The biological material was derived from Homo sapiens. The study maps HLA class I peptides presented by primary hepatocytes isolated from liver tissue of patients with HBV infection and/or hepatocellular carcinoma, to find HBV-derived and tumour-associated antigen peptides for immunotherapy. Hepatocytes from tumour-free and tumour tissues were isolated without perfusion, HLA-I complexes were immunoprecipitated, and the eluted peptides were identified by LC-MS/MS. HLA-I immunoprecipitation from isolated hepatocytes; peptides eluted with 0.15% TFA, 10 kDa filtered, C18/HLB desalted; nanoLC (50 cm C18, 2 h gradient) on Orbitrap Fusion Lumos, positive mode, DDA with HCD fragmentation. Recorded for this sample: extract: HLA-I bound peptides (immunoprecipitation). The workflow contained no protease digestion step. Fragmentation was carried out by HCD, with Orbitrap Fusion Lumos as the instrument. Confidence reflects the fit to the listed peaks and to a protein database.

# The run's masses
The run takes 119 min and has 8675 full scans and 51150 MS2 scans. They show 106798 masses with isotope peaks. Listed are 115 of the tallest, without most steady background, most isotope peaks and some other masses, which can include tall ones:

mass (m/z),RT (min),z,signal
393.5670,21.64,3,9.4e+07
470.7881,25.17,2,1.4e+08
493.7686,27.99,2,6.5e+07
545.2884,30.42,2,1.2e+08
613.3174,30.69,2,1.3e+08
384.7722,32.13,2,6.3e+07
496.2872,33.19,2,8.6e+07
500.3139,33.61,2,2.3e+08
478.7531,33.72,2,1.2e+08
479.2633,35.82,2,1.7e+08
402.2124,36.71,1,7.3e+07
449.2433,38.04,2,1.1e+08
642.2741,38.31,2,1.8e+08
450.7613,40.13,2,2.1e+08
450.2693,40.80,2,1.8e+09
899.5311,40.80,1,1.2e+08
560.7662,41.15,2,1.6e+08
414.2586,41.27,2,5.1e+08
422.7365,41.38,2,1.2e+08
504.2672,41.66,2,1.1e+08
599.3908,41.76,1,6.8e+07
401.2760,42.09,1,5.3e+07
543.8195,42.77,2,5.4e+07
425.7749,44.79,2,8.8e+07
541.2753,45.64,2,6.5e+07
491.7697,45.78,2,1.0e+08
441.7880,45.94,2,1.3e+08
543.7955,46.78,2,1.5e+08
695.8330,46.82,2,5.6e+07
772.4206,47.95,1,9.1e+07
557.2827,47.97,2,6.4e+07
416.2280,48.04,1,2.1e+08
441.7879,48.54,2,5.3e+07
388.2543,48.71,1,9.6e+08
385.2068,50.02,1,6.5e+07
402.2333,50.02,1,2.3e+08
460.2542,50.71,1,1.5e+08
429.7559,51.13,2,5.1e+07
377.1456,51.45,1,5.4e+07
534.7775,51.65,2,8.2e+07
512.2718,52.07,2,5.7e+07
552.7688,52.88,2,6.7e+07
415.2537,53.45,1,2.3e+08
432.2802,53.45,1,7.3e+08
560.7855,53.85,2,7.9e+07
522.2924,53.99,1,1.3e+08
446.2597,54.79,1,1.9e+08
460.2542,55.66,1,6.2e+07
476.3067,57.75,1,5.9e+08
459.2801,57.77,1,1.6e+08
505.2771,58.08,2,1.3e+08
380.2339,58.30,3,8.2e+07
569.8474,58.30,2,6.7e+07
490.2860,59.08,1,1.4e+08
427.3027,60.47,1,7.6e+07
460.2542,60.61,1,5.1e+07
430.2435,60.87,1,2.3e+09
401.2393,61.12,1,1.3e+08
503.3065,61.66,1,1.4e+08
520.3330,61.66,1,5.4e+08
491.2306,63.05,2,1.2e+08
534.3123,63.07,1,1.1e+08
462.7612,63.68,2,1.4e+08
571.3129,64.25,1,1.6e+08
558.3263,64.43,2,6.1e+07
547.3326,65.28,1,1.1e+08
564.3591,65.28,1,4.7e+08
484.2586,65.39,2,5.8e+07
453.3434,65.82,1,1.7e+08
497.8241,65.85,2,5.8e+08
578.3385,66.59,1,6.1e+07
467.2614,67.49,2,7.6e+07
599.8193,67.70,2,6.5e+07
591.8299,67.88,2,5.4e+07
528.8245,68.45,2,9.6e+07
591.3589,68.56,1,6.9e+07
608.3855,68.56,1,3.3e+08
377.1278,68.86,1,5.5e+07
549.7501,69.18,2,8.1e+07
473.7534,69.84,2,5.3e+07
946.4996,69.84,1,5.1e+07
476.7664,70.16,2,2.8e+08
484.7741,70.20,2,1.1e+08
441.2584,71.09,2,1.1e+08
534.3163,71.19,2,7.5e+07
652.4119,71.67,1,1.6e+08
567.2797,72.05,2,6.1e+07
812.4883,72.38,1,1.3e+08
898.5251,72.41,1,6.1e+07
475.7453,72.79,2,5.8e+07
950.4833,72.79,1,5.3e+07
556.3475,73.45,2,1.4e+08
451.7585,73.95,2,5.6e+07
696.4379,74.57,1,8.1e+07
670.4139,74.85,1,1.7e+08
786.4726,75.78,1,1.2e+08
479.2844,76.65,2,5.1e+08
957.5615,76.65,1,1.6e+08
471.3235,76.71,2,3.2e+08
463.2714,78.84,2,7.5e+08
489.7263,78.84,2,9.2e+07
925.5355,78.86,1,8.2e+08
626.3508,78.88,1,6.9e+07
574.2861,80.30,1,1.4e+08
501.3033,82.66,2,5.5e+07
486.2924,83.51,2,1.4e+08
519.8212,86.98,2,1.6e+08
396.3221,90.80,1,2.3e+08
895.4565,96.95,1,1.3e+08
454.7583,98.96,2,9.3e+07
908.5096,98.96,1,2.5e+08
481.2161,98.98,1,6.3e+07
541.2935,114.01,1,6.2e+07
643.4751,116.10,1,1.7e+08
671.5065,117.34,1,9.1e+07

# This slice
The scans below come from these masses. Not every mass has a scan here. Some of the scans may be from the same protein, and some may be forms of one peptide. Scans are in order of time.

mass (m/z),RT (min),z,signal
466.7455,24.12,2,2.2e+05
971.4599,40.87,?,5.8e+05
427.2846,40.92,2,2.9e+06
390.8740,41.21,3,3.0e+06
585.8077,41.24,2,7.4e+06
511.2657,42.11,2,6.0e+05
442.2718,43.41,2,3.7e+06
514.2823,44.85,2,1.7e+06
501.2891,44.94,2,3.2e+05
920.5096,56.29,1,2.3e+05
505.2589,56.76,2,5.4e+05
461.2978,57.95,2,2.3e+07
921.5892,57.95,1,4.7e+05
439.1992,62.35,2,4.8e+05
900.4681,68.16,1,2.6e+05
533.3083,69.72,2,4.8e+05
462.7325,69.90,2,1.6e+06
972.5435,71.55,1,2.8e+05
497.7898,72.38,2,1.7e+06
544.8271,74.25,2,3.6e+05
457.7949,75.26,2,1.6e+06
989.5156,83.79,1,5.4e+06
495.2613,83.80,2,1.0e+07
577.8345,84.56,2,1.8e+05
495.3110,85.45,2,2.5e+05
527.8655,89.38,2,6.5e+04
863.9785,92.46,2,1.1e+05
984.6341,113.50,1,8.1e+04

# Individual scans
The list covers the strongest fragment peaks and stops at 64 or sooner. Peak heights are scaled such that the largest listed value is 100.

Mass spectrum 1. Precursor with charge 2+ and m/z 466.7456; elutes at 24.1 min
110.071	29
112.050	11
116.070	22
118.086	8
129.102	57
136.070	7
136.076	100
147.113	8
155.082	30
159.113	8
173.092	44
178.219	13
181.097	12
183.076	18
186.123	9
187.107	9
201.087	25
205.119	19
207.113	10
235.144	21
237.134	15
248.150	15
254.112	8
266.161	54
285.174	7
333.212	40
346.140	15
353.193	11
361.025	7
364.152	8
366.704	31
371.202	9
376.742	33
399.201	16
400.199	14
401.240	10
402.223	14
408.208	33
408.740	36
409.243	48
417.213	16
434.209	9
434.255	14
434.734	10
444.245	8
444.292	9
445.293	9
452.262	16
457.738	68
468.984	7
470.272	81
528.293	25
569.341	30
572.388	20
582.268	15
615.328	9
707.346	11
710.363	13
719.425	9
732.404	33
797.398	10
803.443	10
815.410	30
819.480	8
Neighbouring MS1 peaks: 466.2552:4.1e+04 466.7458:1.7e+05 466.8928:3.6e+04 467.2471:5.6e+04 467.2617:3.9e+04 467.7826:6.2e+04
Matches: {"EAYVHKSV": "very strong"}
Source protein: Protein mago nashi homolog 2 (MAGOHB, Q96A72) (or a close relative)
What each peak is: [(110.071, "imm. H"), (118.086, "y1"), (136.076, "imm. Y"), (173.092, "a2"), (183.076, "b2-H2O"), (187.107, "y2-H2O"), (201.087, "b2"), (205.119, "y2"), (237.134, "internal VH"), (266.161, "internal HK"), (285.174, "y5++"), (333.212, "y3"), (346.140, "b3-H2O"), (353.193, "internal HKS"), (364.152, "b3"), (366.704, "y6++"), (399.201, "b7-H2O++"), (400.199, "internal YVH"), (402.223, "y7++"), (408.208, "b7++"), (452.262, "y4-H2O"), (457.738, "p-H2O++"), (470.272, "y4"), (528.293, "internal YVHK"), (569.341, "y5"), (582.268, "b5-H2O"), (710.363, "b6-H2O"), (732.404, "y6"), (797.398, "b7-H2O"), (803.443, "y7"), (815.410, "b7")]

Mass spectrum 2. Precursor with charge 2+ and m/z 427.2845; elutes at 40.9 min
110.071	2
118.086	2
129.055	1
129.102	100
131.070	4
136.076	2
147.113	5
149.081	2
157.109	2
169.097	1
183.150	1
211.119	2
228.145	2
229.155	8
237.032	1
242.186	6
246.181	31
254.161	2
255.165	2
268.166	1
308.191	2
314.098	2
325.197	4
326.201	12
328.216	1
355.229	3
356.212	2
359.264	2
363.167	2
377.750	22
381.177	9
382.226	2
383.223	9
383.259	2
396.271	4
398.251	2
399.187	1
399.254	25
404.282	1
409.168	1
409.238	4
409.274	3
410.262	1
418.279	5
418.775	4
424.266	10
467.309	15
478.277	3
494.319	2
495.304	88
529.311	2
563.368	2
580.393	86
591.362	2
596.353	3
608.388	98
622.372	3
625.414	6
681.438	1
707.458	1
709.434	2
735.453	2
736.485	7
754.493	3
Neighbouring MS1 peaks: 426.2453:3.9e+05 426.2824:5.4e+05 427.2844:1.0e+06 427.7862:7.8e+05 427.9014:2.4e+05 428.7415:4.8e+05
Matches: {"RAPVAIKV": "very strong"}
Source protein: Mixed lineage kinase domain-like protein (MLKL, Q8NB16)
What each peak is: [(118.086, "y1"), (169.097, "internal AP"), (211.119, "b2-NH3"), (228.145, "b2"), (229.155, "y2-NH3"), (242.186, "internal IK"), (246.181, "y2"), (268.166, "internal APV"), (325.197, "b3"), (359.264, "y3"), (396.271, "a4"), (418.279, "p-H2O++"), (418.775, "p-NH3++"), (424.266, "b4"), (467.309, "a5"), (478.277, "b5-NH3"), (495.304, "b5"), (580.393, "a6"), (591.362, "b6-NH3"), (608.388, "b6"), (736.485, "b7")]

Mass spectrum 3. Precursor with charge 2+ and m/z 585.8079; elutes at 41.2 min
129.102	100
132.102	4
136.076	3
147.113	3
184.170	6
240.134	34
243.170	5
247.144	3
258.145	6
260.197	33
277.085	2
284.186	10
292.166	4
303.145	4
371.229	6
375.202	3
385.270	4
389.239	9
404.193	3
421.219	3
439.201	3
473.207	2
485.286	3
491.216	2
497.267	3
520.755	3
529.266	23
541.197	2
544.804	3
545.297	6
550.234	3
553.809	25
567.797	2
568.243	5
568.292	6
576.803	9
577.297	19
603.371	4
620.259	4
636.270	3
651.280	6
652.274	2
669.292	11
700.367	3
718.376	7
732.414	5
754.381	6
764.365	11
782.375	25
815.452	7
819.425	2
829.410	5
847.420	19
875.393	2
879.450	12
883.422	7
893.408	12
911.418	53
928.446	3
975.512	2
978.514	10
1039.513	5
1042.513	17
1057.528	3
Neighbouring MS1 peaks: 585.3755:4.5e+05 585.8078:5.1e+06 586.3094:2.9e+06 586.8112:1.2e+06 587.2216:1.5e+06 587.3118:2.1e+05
Matches: {"KYM[+15.9949]ETIEKL": "very strong"}
Source protein: Protein phosphatase 1 regulatory subunit 21 (PPP1R21, Q6ZMI0)
What each peak is: [(132.102, "y1"), (136.076, "imm. Y"), (240.134, "internal EK-H2O"), (243.170, "y2-NH3"), (258.145, "internal EK"), (260.197, "y2"), (277.085, "internal M[+15.9949]E"), (292.166, "b2"), (371.229, "y3-H2O"), (375.202, "b3-CH4SO"), (389.239, "y3"), (439.201, "b3"), (491.216, "internal M[+15.9949]ETI"), (541.197, "internal YM[+15.9949]ET"), (550.234, "b4-H2O"), (553.809, "p-CH4SO++"), (568.243, "b4"), (576.803, "p-H2O++"), (577.297, "p-NH3++"), (603.371, "y5"), (651.280, "b5-H2O"), (669.292, "b5"), (718.376, "b6-CH4SO"), (732.414, "y6"), (754.381, "a6"), (764.365, "b6-H2O"), (782.375, "b6"), (815.452, "y7-CH4SO"), (847.420, "b7-CH4SO"), (879.450, "y7"), (883.422, "a7"), (893.408, "b7-H2O"), (911.418, "b7"), (975.512, "b8-CH4SO"), (978.514, "y8-CH4SO"), (1039.513, "b8"), (1042.513, "y8")]

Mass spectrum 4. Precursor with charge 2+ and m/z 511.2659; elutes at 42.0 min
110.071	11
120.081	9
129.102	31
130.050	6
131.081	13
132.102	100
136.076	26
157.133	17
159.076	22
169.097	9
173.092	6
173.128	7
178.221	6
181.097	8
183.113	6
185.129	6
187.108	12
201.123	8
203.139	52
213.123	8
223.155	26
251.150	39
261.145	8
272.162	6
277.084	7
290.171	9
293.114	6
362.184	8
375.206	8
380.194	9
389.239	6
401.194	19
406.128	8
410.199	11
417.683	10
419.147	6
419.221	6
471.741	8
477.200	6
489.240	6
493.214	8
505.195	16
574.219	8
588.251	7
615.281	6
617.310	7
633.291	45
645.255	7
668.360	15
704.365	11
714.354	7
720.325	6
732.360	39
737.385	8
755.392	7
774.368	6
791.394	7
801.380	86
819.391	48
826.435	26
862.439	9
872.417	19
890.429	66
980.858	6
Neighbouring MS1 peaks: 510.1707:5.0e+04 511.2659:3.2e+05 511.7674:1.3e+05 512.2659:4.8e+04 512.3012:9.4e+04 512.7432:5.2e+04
Matches: {"KVM[+15.9949]EEVSAI": "very strong"}
Source protein: Adenomatous polyposis coli protein (APC, P25054)
What each peak is: [(131.081, "internal SA-CO"), (132.102, "y1"), (159.076, "internal SA"), (169.097, "internal VS-H2O"), (185.129, "y2-H2O"), (187.108, "internal VS"), (203.139, "y2"), (272.162, "y3-H2O"), (277.084, "internal M[+15.9949]E"), (290.171, "y3"), (375.206, "b3"), (389.239, "y4"), (401.194, "b7-H2O++"), (406.128, "internal M[+15.9949]EE"), (410.199, "b7++"), (505.195, "internal VM[+15.9949]EE"), (615.281, "b5-H2O"), (633.291, "b5"), (668.360, "b6-CH4SO"), (704.365, "a6"), (714.354, "b6-H2O"), (732.360, "b6"), (755.392, "b7-CH4SO"), (791.394, "a7"), (801.380, "b7-H2O"), (819.391, "b7"), (826.435, "b8-CH4SO"), (862.439, "a8"), (872.417, "b8-H2O"), (890.429, "b8")]

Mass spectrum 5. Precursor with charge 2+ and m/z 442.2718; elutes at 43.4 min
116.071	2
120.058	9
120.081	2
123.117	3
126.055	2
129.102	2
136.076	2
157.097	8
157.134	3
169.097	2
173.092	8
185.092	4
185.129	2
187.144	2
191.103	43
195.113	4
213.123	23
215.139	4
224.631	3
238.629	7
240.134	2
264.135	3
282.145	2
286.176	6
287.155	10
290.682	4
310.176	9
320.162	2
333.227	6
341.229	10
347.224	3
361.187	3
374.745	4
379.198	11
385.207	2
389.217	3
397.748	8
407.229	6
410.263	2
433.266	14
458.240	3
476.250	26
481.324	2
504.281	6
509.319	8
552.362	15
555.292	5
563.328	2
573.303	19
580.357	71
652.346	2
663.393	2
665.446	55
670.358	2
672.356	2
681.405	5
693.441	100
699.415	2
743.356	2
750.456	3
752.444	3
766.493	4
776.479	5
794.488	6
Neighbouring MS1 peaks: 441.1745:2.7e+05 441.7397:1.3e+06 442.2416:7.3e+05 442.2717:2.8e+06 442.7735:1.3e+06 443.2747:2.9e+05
Matches: {"LARPAALTA": "very strong"}
Source protein: Thioredoxin domain-containing protein 5 (TXNDC5, Q8NBS9)
What each peak is: [(157.134, "a2"), (169.097, "internal PA"), (173.092, "y2-H2O"), (185.129, "b2"), (187.144, "internal LT-CO"), (191.103, "y2"), (215.139, "internal LT"), (240.134, "internal PAA"), (286.176, "y3-H2O"), (290.682, "b6++"), (341.229, "b3"), (347.224, "b7++"), (397.748, "b8++"), (433.266, "p-H2O++"), (481.324, "a5"), (509.319, "b5"), (552.362, "a6"), (563.328, "b6-NH3"), (580.357, "b6"), (665.446, "a7"), (681.405, "y7-H2O"), (693.441, "b7"), (699.415, "y7"), (752.444, "y8-H2O"), (766.493, "a8"), (776.479, "b8-H2O"), (794.488, "b8")]

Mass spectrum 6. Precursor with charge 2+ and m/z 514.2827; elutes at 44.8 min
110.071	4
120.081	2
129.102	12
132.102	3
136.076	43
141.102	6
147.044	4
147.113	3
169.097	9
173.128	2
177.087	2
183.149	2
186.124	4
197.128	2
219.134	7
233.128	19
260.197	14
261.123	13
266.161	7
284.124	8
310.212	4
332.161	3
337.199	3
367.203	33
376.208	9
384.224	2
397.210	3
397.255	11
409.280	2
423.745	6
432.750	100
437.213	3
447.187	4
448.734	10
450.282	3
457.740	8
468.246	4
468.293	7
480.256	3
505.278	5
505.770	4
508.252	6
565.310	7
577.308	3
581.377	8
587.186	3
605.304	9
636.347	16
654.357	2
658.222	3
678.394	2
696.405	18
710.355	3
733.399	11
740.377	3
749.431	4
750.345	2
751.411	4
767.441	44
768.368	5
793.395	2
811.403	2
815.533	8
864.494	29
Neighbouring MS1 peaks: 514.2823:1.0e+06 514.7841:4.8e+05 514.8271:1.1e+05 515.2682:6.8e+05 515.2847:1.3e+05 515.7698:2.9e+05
Matches: {"YPADLAHKI": "very strong"}
Source protein: Adenomatous polyposis coli protein (APC, P25054)
What each peak is: [(110.071, "imm. H"), (132.102, "y1"), (136.076, "imm. Y"), (141.102, "internal PA-CO"), (169.097, "internal PA"), (233.128, "a2"), (260.197, "y2"), (261.123, "b2"), (266.161, "internal HK"), (284.124, "internal PAD"), (332.161, "b3"), (337.199, "internal AHK"), (384.224, "y7++"), (397.210, "internal PADL"), (397.255, "y3"), (423.745, "y8-H2O++"), (432.750, "y8++"), (437.213, "internal DLAH"), (447.187, "b4"), (448.734, "b8++"), (450.282, "y4-H2O"), (468.246, "internal PADLA"), (468.293, "y4"), (505.278, "p-H2O++"), (505.770, "p-NH3++"), (581.377, "y5"), (605.304, "internal PADLAH"), (678.394, "y6-H2O"), (696.405, "y6"), (740.377, "a7"), (749.431, "y7-H2O"), (767.441, "y7"), (768.368, "b7"), (864.494, "y8")]

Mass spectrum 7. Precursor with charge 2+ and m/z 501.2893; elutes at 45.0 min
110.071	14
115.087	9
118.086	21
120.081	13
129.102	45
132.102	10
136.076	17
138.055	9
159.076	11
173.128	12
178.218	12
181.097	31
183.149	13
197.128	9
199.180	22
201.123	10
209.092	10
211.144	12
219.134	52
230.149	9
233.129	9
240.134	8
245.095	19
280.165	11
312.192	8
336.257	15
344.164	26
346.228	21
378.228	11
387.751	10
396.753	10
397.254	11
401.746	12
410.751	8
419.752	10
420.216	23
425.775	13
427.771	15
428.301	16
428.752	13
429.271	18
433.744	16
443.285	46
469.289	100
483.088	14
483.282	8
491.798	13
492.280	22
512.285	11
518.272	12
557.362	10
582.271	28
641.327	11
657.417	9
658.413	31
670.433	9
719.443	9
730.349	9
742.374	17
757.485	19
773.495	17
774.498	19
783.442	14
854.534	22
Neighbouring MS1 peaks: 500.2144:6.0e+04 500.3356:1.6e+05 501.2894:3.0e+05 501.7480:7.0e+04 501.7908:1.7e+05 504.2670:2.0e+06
Matches: {"M[+15.9949]PVTKPITV": "very strong"}
Source protein: Zinc finger protein 512B (ZNF512B, Q96KM6)
What each peak is: [(118.086, "y1"), (181.097, "b2-CH4SO"), (201.123, "y2-H2O"), (219.134, "y2"), (245.095, "b2"), (280.165, "b3-CH4SO"), (312.192, "internal PIT"), (344.164, "b3"), (427.771, "y8++"), (429.271, "y4"), (433.744, "b8-H2O++"), (469.289, "p-CH4SO++"), (492.280, "p-H2O++"), (557.362, "y5"), (658.413, "y6"), (719.443, "b7-CH4SO"), (757.485, "y7"), (783.442, "b7"), (854.534, "y8")]

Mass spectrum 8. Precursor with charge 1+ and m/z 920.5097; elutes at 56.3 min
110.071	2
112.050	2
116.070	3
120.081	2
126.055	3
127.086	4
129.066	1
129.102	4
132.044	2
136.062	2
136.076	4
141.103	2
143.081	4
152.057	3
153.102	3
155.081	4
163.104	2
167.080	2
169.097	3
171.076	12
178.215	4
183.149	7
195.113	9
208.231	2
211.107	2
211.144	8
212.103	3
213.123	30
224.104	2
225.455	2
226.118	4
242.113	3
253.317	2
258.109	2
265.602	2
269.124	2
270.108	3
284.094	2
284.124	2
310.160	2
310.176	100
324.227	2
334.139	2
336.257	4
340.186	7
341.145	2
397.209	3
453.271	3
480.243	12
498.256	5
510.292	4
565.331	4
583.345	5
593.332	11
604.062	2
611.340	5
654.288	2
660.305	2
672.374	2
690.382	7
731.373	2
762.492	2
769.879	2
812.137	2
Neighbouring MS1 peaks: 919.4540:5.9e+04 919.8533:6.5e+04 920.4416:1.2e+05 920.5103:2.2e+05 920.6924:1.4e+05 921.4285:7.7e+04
Matches: {"LPIEGTPPP": "strong"}
Source protein: 3'-5' exoribonuclease 1 (ERI1, Q8IV48)
What each peak is: [(116.070, "y1"), (183.149, "a2"), (195.113, "y2-H2O"), (211.144, "b2"), (213.123, "y2"), (310.176, "y3"), (324.227, "b3"), (340.186, "internal PIE"), (397.209, "internal PIEG"), (453.271, "b4"), (498.256, "internal PIEGT"), (510.292, "b5"), (583.345, "a6"), (593.332, "b6-H2O"), (611.340, "b6"), (690.382, "b7-H2O")]

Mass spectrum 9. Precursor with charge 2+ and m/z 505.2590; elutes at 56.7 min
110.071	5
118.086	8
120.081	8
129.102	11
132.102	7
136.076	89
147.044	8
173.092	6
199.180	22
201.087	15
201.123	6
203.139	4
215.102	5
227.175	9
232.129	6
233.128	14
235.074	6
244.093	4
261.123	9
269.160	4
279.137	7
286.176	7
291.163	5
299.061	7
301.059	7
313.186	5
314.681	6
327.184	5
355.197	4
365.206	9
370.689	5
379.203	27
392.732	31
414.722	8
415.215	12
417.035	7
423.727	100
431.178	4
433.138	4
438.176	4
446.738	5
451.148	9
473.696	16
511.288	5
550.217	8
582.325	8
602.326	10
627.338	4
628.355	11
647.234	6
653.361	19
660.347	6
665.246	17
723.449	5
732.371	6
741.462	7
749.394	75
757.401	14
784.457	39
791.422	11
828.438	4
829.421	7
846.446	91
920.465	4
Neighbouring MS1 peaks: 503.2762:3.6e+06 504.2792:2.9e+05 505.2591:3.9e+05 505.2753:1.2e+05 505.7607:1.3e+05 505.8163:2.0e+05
Matches: {"YPFRLNEA": "very strong"}
Source protein: Synaptophysin-like protein 1 (SYPL1, Q16563)
What each peak is: [(120.081, "imm. F"), (136.076, "imm. Y"), (201.087, "y2-H2O"), (233.128, "a2"), (244.093, "internal NE"), (261.123, "b2"), (414.722, "y7-H2O++"), (415.215, "y7-NH3++"), (423.727, "y7++"), (602.326, "y5"), (628.355, "internal PFRLN"), (660.347, "b5-NH3"), (732.371, "y6-NH3"), (749.394, "y6"), (757.401, "internal PFRLNE"), (791.422, "b6"), (828.438, "y7-H2O"), (829.421, "y7-NH3"), (846.446, "y7"), (920.465, "b7")]

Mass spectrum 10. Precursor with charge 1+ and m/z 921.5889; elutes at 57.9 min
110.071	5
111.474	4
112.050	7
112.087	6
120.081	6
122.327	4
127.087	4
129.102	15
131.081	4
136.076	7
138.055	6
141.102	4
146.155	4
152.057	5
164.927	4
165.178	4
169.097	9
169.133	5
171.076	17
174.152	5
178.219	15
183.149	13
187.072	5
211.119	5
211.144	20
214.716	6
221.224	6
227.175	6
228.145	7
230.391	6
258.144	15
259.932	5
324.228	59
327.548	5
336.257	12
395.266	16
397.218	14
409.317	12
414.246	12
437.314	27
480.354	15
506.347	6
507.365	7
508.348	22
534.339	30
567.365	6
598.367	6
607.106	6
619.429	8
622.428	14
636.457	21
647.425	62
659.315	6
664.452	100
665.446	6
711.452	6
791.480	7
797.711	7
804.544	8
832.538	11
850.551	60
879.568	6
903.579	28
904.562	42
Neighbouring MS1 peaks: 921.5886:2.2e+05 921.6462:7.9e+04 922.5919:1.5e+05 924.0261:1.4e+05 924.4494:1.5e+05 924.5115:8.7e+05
Matches: {"LPLLARPAA": "very strong"}
Source protein: Thioredoxin domain-containing protein 5 (TXNDC5, Q8NBS9)
What each peak is: [(112.087, "imm. R-NH3"), (141.102, "internal PA-CO"), (169.097, "internal PA"), (183.149, "a2"), (211.144, "b2"), (227.175, "internal LL"), (228.145, "internal AR"), (258.144, "y3"), (324.228, "b3"), (395.266, "internal PLLA"), (397.218, "y4-NH3"), (409.317, "a4"), (414.246, "y4"), (437.314, "b4"), (480.354, "a5"), (508.348, "b5"), (598.367, "y6"), (636.457, "a6"), (647.425, "b6-NH3"), (664.452, "b6"), (711.452, "y7"), (791.480, "y8-NH3"), (804.544, "a8"), (832.538, "b8"), (903.579, "p-H2O"), (904.562, "p-NH3")]

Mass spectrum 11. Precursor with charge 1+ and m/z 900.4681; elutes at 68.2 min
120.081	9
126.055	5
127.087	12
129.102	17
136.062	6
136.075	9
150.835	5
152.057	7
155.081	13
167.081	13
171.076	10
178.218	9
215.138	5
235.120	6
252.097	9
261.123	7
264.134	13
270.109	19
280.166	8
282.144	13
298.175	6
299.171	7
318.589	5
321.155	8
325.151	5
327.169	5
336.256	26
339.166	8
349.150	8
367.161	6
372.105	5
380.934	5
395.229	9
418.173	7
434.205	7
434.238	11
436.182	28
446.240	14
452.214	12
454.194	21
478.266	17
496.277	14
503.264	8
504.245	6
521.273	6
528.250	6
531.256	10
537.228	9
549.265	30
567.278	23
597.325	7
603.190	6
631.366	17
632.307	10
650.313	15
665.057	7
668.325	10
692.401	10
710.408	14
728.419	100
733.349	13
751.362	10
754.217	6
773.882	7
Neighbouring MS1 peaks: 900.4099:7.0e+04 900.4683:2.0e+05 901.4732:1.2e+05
Matches: {"DGPPSLTTI": "strong"}
Source protein: TAF5-like RNA polymerase II p300/CBP-associated factor-associated factor 65 kDa subunit 5L (TAF5L, O75529)
What each peak is: [(215.138, "y2-H2O"), (264.134, "internal PPS-H2O"), (270.109, "b3"), (280.166, "internal PSL-H2O"), (282.144, "internal PPS"), (298.175, "internal PSL"), (339.166, "a4"), (349.150, "b4-H2O"), (367.161, "b4"), (395.229, "internal PPSL"), (436.182, "b5-H2O"), (454.194, "b5"), (496.277, "internal PPSLT"), (549.265, "b6-H2O"), (567.278, "b6"), (597.325, "internal PPSLTT"), (631.366, "y6"), (650.313, "b7-H2O"), (668.325, "b7"), (710.408, "y7-H2O"), (728.419, "y7"), (751.362, "b8-H2O")]

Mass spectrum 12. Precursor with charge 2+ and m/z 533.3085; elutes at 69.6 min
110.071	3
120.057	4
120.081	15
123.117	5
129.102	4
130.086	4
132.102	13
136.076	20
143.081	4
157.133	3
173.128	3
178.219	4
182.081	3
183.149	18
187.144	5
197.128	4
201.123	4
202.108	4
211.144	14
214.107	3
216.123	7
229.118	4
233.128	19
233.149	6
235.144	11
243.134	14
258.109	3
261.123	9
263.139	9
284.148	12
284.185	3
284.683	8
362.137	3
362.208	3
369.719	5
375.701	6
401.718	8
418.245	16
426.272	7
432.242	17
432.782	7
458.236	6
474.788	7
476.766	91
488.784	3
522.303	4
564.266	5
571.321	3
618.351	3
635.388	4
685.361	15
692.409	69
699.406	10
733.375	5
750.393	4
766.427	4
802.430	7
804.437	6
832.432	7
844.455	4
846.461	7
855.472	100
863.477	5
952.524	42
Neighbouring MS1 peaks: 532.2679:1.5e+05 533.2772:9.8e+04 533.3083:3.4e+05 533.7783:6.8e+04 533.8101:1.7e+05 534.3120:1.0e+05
Matches: {"LPYGLRYIA": "very strong"}
Source protein: Ras GTPase-activating-like protein IQGAP2 (IQGAP2, Q13576)
What each peak is: [(136.076, "imm. Y"), (183.149, "a2"), (211.144, "b2"), (233.128, "internal PY-CO"), (261.123, "internal PY"), (432.242, "b7++"), (476.766, "y8++"), (488.784, "b8++"), (522.303, "y4"), (635.388, "y5"), (692.409, "y6"), (750.393, "internal PYGLRY"), (855.472, "y7"), (863.477, "b7"), (952.524, "y8")]

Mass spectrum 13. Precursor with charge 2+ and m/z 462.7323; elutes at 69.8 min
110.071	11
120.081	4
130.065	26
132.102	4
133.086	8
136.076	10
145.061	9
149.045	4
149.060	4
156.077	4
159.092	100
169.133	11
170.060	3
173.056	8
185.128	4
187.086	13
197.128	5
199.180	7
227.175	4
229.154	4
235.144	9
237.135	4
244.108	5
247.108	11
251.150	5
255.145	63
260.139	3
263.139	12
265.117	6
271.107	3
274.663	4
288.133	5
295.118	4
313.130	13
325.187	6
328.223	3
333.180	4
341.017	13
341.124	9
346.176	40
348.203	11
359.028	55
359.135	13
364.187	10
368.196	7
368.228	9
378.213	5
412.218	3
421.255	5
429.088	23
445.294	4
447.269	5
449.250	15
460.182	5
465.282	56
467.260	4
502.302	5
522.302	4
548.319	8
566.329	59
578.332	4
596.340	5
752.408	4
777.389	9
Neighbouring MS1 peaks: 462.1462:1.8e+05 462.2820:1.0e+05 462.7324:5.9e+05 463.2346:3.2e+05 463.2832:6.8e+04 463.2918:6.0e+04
Matches: {"DGWTPLHV": "very strong"}
Source protein: Ankyrin repeat and SOCS box protein 7 (ASB7, Q9H672)
What each peak is: [(110.071, "imm. H"), (145.061, "a2"), (159.092, "imm. W"), (173.056, "b2"), (237.135, "y2-H2O"), (244.108, "internal GW"), (251.150, "internal LH"), (255.145, "y2"), (260.139, "internal WT-CO"), (274.663, "y5-H2O++"), (288.133, "internal WT"), (341.124, "b3-H2O"), (348.203, "internal PLH"), (359.135, "b3"), (368.228, "y3"), (447.269, "y4-H2O"), (449.250, "internal TPLH"), (460.182, "b4"), (465.282, "y4"), (548.319, "y5-H2O"), (566.329, "y5"), (752.408, "y6")]

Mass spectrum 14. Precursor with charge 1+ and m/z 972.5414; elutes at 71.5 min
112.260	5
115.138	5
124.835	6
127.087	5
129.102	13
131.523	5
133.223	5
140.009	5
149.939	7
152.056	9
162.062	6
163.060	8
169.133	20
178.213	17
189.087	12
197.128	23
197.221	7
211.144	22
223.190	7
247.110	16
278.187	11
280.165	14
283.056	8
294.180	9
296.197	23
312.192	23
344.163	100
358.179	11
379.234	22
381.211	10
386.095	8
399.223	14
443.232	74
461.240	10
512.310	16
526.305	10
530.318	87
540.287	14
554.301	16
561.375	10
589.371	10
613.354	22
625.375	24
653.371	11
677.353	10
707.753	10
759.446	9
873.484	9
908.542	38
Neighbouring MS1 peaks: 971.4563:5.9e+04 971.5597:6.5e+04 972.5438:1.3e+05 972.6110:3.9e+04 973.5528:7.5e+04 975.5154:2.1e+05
Matches: {"VPVM[+15.9949]PLTSI": "very strong"}
Source protein: Zinc finger CCCH domain-containing protein 7A (ZC3H7A, Q8IWR0)
What each peak is: [(169.133, "a2"), (197.128, "b2"), (294.180, "internal PLT-H2O"), (296.197, "b3"), (312.192, "internal PLT"), (344.163, "internal PVM[+15.9949]"), (358.179, "internal M[+15.9949]PL"), (379.234, "b4-CH4SO"), (399.223, "internal PLTS"), (443.232, "b4"), (512.310, "y5-H2O"), (530.318, "y5"), (540.287, "b5"), (554.301, "internal PVM[+15.9949]PL"), (589.371, "b6-CH4SO"), (613.354, "y6-CH4SO"), (625.375, "a6"), (653.371, "b6"), (677.353, "y6"), (873.484, "y8"), (908.542, "p-CH4SO")]

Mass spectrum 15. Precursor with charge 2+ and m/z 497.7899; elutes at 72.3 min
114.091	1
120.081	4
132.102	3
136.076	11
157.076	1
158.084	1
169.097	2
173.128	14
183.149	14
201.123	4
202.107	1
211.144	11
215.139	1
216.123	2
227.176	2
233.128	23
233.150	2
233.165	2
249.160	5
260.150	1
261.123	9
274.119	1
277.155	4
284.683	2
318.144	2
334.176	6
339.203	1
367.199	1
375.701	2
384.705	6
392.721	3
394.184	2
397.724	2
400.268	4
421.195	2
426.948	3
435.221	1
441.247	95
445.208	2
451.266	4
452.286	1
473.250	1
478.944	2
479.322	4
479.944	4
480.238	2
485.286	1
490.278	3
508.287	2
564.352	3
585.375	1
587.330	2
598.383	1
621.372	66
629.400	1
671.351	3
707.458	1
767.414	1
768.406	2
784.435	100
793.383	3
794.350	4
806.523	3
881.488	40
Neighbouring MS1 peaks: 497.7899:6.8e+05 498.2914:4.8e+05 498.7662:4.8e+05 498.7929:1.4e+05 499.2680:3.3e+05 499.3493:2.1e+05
Against scan 12, the neutral mass is about 71.04 Da lighter. Shared peaks include scan 12's b2. Shifted by that mass: scan 12's y4 to 451.266 (y3 here), y5 to 564.352 (y4 here), y6 to 621.372 (y5 here), y7 to 784.435 (y6 here), y8 to 881.488 (y7 here).
Matches: {"LPYGLRYI": "very strong"}
Source protein: Ras GTPase-activating-like protein IQGAP2 (IQGAP2, Q13576)
What each peak is: [(114.091, "y1-H2O"), (132.102, "y1"), (136.076, "imm. Y"), (183.149, "a2"), (211.144, "b2"), (233.128, "internal PY-CO"), (261.123, "internal PY"), (277.155, "y2-H2O"), (318.144, "internal PYG"), (334.176, "internal YGL"), (392.721, "y6++"), (441.247, "y7++"), (451.266, "y3"), (490.278, "internal YGLR"), (564.352, "y4"), (587.330, "internal PYGLR"), (621.372, "y5"), (767.414, "y6-NH3"), (784.435, "y6"), (881.488, "y7")]

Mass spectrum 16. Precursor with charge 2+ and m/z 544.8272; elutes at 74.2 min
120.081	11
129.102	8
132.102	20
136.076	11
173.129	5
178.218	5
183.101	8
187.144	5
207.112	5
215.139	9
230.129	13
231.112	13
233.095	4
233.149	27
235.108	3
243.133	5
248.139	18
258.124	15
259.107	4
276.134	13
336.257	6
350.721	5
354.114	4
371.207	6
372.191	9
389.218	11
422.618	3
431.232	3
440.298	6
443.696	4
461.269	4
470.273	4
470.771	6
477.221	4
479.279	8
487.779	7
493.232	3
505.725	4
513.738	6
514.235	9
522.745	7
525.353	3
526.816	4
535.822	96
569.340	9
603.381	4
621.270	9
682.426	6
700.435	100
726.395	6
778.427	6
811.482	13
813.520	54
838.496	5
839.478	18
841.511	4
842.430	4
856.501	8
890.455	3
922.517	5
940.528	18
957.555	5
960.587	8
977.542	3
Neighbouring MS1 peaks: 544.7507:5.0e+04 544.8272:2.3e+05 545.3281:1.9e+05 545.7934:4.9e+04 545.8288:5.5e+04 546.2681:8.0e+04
Matches: {"QFLPRTITL": "very strong"}
Source protein: PDZ domain-containing protein 11 (PDZD11, Q5EBL8)
What each peak is: [(120.081, "imm. F"), (132.102, "y1"), (215.139, "y2-H2O"), (233.149, "y2"), (248.139, "a2"), (258.124, "b2-H2O"), (259.107, "b2-NH3"), (276.134, "b2"), (350.721, "y6++"), (371.207, "b3-H2O"), (372.191, "b3-NH3"), (389.218, "b3"), (470.273, "b8-H2O++"), (470.771, "b8-NH3++"), (479.279, "b8++"), (535.822, "p-H2O++"), (569.340, "internal PRTIT"), (603.381, "y5"), (682.426, "y6-H2O"), (700.435, "y6"), (726.395, "b6-NH3"), (813.520, "y7"), (838.496, "b7-H2O"), (839.478, "b7-NH3"), (856.501, "b7"), (940.528, "b8-NH3"), (957.555, "b8"), (960.587, "y8")]

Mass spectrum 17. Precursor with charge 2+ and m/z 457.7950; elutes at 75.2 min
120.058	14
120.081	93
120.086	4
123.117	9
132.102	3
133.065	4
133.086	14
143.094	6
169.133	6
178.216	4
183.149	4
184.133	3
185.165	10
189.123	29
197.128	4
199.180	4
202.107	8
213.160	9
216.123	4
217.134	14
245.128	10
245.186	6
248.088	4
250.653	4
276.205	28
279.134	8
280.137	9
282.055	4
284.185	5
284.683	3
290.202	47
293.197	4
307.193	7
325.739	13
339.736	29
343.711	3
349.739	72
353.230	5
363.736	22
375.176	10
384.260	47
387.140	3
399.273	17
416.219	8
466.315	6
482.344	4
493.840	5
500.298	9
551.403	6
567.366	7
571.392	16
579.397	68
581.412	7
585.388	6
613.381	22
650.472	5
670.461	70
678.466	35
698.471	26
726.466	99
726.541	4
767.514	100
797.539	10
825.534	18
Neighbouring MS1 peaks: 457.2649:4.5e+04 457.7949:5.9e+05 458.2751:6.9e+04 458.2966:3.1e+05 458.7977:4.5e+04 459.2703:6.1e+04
Matches: {"FPVRLLVA": "very strong"}
Source protein: Lysophosphatidylcholine acyltransferase 1 (LPCAT1, Q8NF37)
What each peak is: [(120.081, "imm. F"), (169.133, "internal PV-CO"), (185.165, "internal LV-CO"), (189.123, "y2"), (197.128, "internal PV"), (213.160, "internal LV"), (217.134, "a2"), (245.128, "b2"), (250.653, "b4++"), (307.193, "b5++"), (353.230, "internal PVR"), (363.736, "b6++"), (384.260, "y7++"), (466.315, "internal PVRL"), (482.344, "internal VRLL"), (500.298, "b4"), (571.392, "y5"), (579.397, "internal PVRLL"), (585.388, "a5"), (613.381, "b5"), (670.461, "y6"), (678.466, "internal PVRLLV"), (698.471, "a6"), (726.466, "b6"), (767.514, "y7"), (797.539, "a7"), (825.534, "b7")]

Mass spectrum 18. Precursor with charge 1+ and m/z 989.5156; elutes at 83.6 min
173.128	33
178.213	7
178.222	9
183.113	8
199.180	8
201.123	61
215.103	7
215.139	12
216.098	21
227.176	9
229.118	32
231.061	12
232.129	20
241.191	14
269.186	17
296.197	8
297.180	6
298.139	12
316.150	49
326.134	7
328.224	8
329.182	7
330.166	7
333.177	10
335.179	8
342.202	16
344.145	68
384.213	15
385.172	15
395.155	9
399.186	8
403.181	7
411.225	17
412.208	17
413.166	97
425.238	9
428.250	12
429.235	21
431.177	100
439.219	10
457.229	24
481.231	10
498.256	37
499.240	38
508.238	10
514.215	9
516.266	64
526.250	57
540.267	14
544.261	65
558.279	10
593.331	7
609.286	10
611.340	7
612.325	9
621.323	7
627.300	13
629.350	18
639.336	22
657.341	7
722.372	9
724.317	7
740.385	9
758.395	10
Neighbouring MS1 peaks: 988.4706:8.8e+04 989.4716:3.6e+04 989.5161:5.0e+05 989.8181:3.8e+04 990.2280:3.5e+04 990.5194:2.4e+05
Matches: {"SLDDLLTNV": "very strong"}
Source protein: Epoxide hydrolase 1 (EPHX1, P07099)
What each peak is: [(173.128, "a2"), (199.180, "internal LL-CO"), (201.123, "b2"), (215.139, "internal LT"), (216.098, "internal TN"), (227.176, "internal LL"), (229.118, "internal LD"), (231.061, "internal DD"), (232.129, "y2"), (316.150, "b3"), (328.224, "internal LLT"), (329.182, "internal LTN"), (333.177, "y3"), (342.202, "internal DLL"), (344.145, "internal LDD"), (403.181, "a4"), (413.166, "b4-H2O"), (428.250, "y4-H2O"), (429.235, "y4-NH3"), (431.177, "b4"), (457.229, "internal LDDL"), (516.266, "a5"), (526.250, "b5-H2O"), (544.261, "b5"), (629.350, "a6"), (639.336, "b6-H2O"), (657.341, "b6"), (740.385, "b7-H2O"), (758.395, "b7")]

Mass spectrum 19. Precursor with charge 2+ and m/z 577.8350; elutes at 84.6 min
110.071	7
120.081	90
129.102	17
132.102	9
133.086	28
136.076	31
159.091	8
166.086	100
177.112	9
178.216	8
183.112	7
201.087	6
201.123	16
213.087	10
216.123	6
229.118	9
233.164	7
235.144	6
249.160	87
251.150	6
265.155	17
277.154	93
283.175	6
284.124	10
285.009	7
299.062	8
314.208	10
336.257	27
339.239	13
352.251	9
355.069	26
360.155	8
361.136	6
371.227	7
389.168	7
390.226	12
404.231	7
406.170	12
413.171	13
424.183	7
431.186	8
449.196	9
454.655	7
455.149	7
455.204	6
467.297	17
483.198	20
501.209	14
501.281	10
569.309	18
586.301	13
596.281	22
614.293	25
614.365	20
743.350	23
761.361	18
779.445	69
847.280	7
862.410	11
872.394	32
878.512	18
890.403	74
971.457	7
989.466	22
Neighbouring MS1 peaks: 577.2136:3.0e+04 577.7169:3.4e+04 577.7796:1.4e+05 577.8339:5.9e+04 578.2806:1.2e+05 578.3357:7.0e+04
Matches: {"IYVPIKQFF": "strong"}
Source protein: Piezo-type mechanosensitive ion channel component 2 (PIEZO2, Q9H5I5)
What each peak is: [(120.081, "imm. F"), (136.076, "imm. Y"), (166.086, "y1"), (249.160, "a2"), (277.154, "b2"), (339.239, "internal PIK"), (390.226, "y6++"), (404.231, "internal KQF"), (424.183, "y3-NH3"), (467.297, "internal PIKQ"), (569.309, "y4"), (614.365, "internal PIKQF"), (779.445, "y6"), (878.512, "y7")]

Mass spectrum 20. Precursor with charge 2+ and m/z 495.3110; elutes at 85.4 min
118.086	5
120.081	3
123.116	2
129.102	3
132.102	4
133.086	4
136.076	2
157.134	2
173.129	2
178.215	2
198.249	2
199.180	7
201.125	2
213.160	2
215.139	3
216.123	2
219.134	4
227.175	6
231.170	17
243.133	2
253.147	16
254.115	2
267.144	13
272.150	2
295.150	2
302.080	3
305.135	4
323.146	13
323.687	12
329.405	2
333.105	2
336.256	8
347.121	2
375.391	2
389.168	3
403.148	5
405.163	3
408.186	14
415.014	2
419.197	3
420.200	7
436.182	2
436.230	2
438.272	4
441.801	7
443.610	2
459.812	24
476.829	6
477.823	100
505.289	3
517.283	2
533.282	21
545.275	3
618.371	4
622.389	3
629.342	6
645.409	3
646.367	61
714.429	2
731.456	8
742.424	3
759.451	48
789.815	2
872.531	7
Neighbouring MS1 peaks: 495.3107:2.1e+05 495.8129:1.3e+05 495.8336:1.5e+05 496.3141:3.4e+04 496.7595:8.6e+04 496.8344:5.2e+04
Matches: {"HANPILLLV": "very strong"}
Source protein: Piezo-type mechanosensitive ion channel component 2 (PIEZO2, Q9H5I5)
What each peak is: [(118.086, "y1"), (199.180, "internal IL-CO"), (213.160, "y2-H2O"), (227.175, "internal IL"), (231.170, "y2"), (267.144, "b5++"), (295.150, "a3"), (305.135, "b3-H2O"), (323.146, "b3"), (323.687, "b6++"), (420.200, "b4"), (438.272, "internal NPIL"), (505.289, "a5"), (533.282, "b5"), (618.371, "a6"), (629.342, "b6-NH3"), (646.367, "b6"), (731.456, "a7"), (742.424, "b7-NH3"), (759.451, "b7"), (872.531, "b8")]

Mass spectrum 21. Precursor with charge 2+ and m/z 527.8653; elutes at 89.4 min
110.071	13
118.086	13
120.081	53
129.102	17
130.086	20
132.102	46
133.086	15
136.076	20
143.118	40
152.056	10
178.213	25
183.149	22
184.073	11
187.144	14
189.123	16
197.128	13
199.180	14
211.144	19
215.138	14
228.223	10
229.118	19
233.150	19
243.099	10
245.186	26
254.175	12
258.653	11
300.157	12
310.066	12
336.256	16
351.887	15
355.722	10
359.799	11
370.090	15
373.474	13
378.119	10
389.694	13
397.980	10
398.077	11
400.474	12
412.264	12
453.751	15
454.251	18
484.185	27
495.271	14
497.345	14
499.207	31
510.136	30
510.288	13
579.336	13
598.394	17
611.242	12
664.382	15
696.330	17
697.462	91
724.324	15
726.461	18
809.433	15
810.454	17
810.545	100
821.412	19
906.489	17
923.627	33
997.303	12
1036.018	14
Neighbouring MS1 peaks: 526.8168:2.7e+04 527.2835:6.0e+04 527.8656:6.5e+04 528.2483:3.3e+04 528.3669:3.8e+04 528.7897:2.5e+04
Matches: {"KLLAATVLLL": "very strong"}
Source protein: Apolipoprotein A-II (APOA2, P02652)
What each peak is: [(132.102, "y1"), (245.186, "y2"), (497.345, "b5"), (598.394, "b6"), (697.462, "b7"), (810.545, "b8"), (923.627, "b9")]

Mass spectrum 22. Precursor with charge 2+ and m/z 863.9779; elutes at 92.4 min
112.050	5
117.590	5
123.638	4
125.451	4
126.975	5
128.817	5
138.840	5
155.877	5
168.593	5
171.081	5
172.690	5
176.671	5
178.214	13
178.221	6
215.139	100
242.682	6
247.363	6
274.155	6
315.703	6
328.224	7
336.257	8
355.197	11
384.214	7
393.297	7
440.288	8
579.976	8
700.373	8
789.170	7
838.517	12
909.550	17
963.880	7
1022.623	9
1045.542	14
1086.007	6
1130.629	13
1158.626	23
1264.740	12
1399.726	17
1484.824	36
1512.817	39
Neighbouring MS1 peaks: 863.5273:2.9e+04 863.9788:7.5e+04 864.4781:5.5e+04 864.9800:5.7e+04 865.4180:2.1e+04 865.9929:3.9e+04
Matches: {"DLSFNQIARLPSGLPV": "very strong"}
Source protein: Lumican (LUM, P51884)
What each peak is: [(215.139, "y2"), (328.224, "y3"), (355.197, "internal LPSG"), (700.373, "b13++"), (838.517, "y8"), (909.550, "y9"), (1022.623, "y10"), (1045.542, "b9"), (1130.629, "a10"), (1158.626, "b10"), (1264.740, "y12"), (1399.726, "b13"), (1484.824, "a14"), (1512.817, "b14")]

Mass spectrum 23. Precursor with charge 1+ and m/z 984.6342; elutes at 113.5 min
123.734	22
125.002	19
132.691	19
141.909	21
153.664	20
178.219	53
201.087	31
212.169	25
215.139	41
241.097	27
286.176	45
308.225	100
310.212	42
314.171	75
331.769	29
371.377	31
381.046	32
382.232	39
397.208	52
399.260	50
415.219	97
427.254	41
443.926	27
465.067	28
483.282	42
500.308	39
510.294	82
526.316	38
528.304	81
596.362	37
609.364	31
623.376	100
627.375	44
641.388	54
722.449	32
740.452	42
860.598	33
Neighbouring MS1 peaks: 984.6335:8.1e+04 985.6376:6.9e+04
Matches: {"TLAELLVLL": "very strong"}
Source protein: Transmembrane emp24 domain-containing protein 2 (TMED2, Q15363)
What each peak is: [(215.139, "b2"), (286.176, "b3"), (314.171, "internal LAE"), (397.208, "b4-H2O"), (415.219, "b4"), (427.254, "internal LAEL"), (500.308, "a5"), (510.294, "b5-H2O"), (528.304, "b5"), (623.376, "b6-H2O"), (641.388, "b6"), (722.449, "b7-H2O"), (740.452, "b7")]

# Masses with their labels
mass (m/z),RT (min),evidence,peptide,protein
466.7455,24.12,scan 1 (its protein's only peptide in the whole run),EAYVHKSV,MAGOHB (or a close relative) (rests on one peptide)
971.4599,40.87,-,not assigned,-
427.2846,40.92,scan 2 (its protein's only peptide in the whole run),RAPVAIKV,MLKL (rests on one peptide)
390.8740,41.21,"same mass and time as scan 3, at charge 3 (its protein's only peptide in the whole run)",KYM[+15.9949]ETIEKL,PPP1R21 (rests on one peptide)
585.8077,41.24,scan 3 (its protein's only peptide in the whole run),KYM[+15.9949]ETIEKL,PPP1R21 (rests on one peptide)
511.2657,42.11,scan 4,KVM[+15.9949]EEVSAI,APC
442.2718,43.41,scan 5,LARPAALTA,TXNDC5
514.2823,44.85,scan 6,YPADLAHKI,APC
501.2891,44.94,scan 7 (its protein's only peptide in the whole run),M[+15.9949]PVTKPITV,ZNF512B (rests on one peptide)
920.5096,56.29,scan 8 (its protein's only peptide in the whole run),LPIEGTPPP,ERI1 (rests on one peptide)
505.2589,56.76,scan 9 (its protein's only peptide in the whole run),YPFRLNEA,SYPL1 (rests on one peptide)
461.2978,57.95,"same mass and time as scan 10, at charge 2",LPLLARPAA,TXNDC5
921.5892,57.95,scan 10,LPLLARPAA,TXNDC5
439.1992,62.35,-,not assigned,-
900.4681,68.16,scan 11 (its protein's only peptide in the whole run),DGPPSLTTI,TAF5L (rests on one peptide)
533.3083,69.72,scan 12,LPYGLRYIA,IQGAP2
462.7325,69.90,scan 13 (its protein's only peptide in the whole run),DGWTPLHV,ASB7 (rests on one peptide)
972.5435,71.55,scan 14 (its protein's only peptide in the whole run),VPVM[+15.9949]PLTSI,ZC3H7A (rests on one peptide)
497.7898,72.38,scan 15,LPYGLRYI,IQGAP2
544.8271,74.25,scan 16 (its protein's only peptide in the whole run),QFLPRTITL,PDZD11 (rests on one peptide)
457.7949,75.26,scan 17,FPVRLLVA,LPCAT1
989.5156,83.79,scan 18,SLDDLLTNV,EPHX1
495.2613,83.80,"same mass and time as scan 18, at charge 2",SLDDLLTNV,EPHX1
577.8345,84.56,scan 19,IYVPIKQFF,PIEZO2
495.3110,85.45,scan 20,HANPILLLV,PIEZO2
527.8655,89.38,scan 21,KLLAATVLLL,APOA2
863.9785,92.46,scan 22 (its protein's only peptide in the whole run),DLSFNQIARLPSGLPV,LUM (rests on one peptide)
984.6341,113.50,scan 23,TLAELLVLL,TMED2

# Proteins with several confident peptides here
- Scans 4 and 6: 2 peptides of Adenomatous polyposis coli protein (APC, P25054). These scans cover residues 889-897 and 1000-1008 of its 2843 residues.
- Scans 5 and 10: 2 peptides of Thioredoxin domain-containing protein 5 (TXNDC5, Q8NBS9). These scans cover residues 9-20 of its 432 residues.
- Scans 12 and 15: 2 peptides of Ras GTPase-activating-like protein IQGAP2 (IQGAP2, Q13576). These scans cover residues 1069-1077 of its 1575 residues.
- Scans 19 and 20: 2 peptides of Piezo-type mechanosensitive ion channel component 2 (PIEZO2, Q9H5I5). These scans cover residues 335-343 and 2167-2175 of its 2752 residues.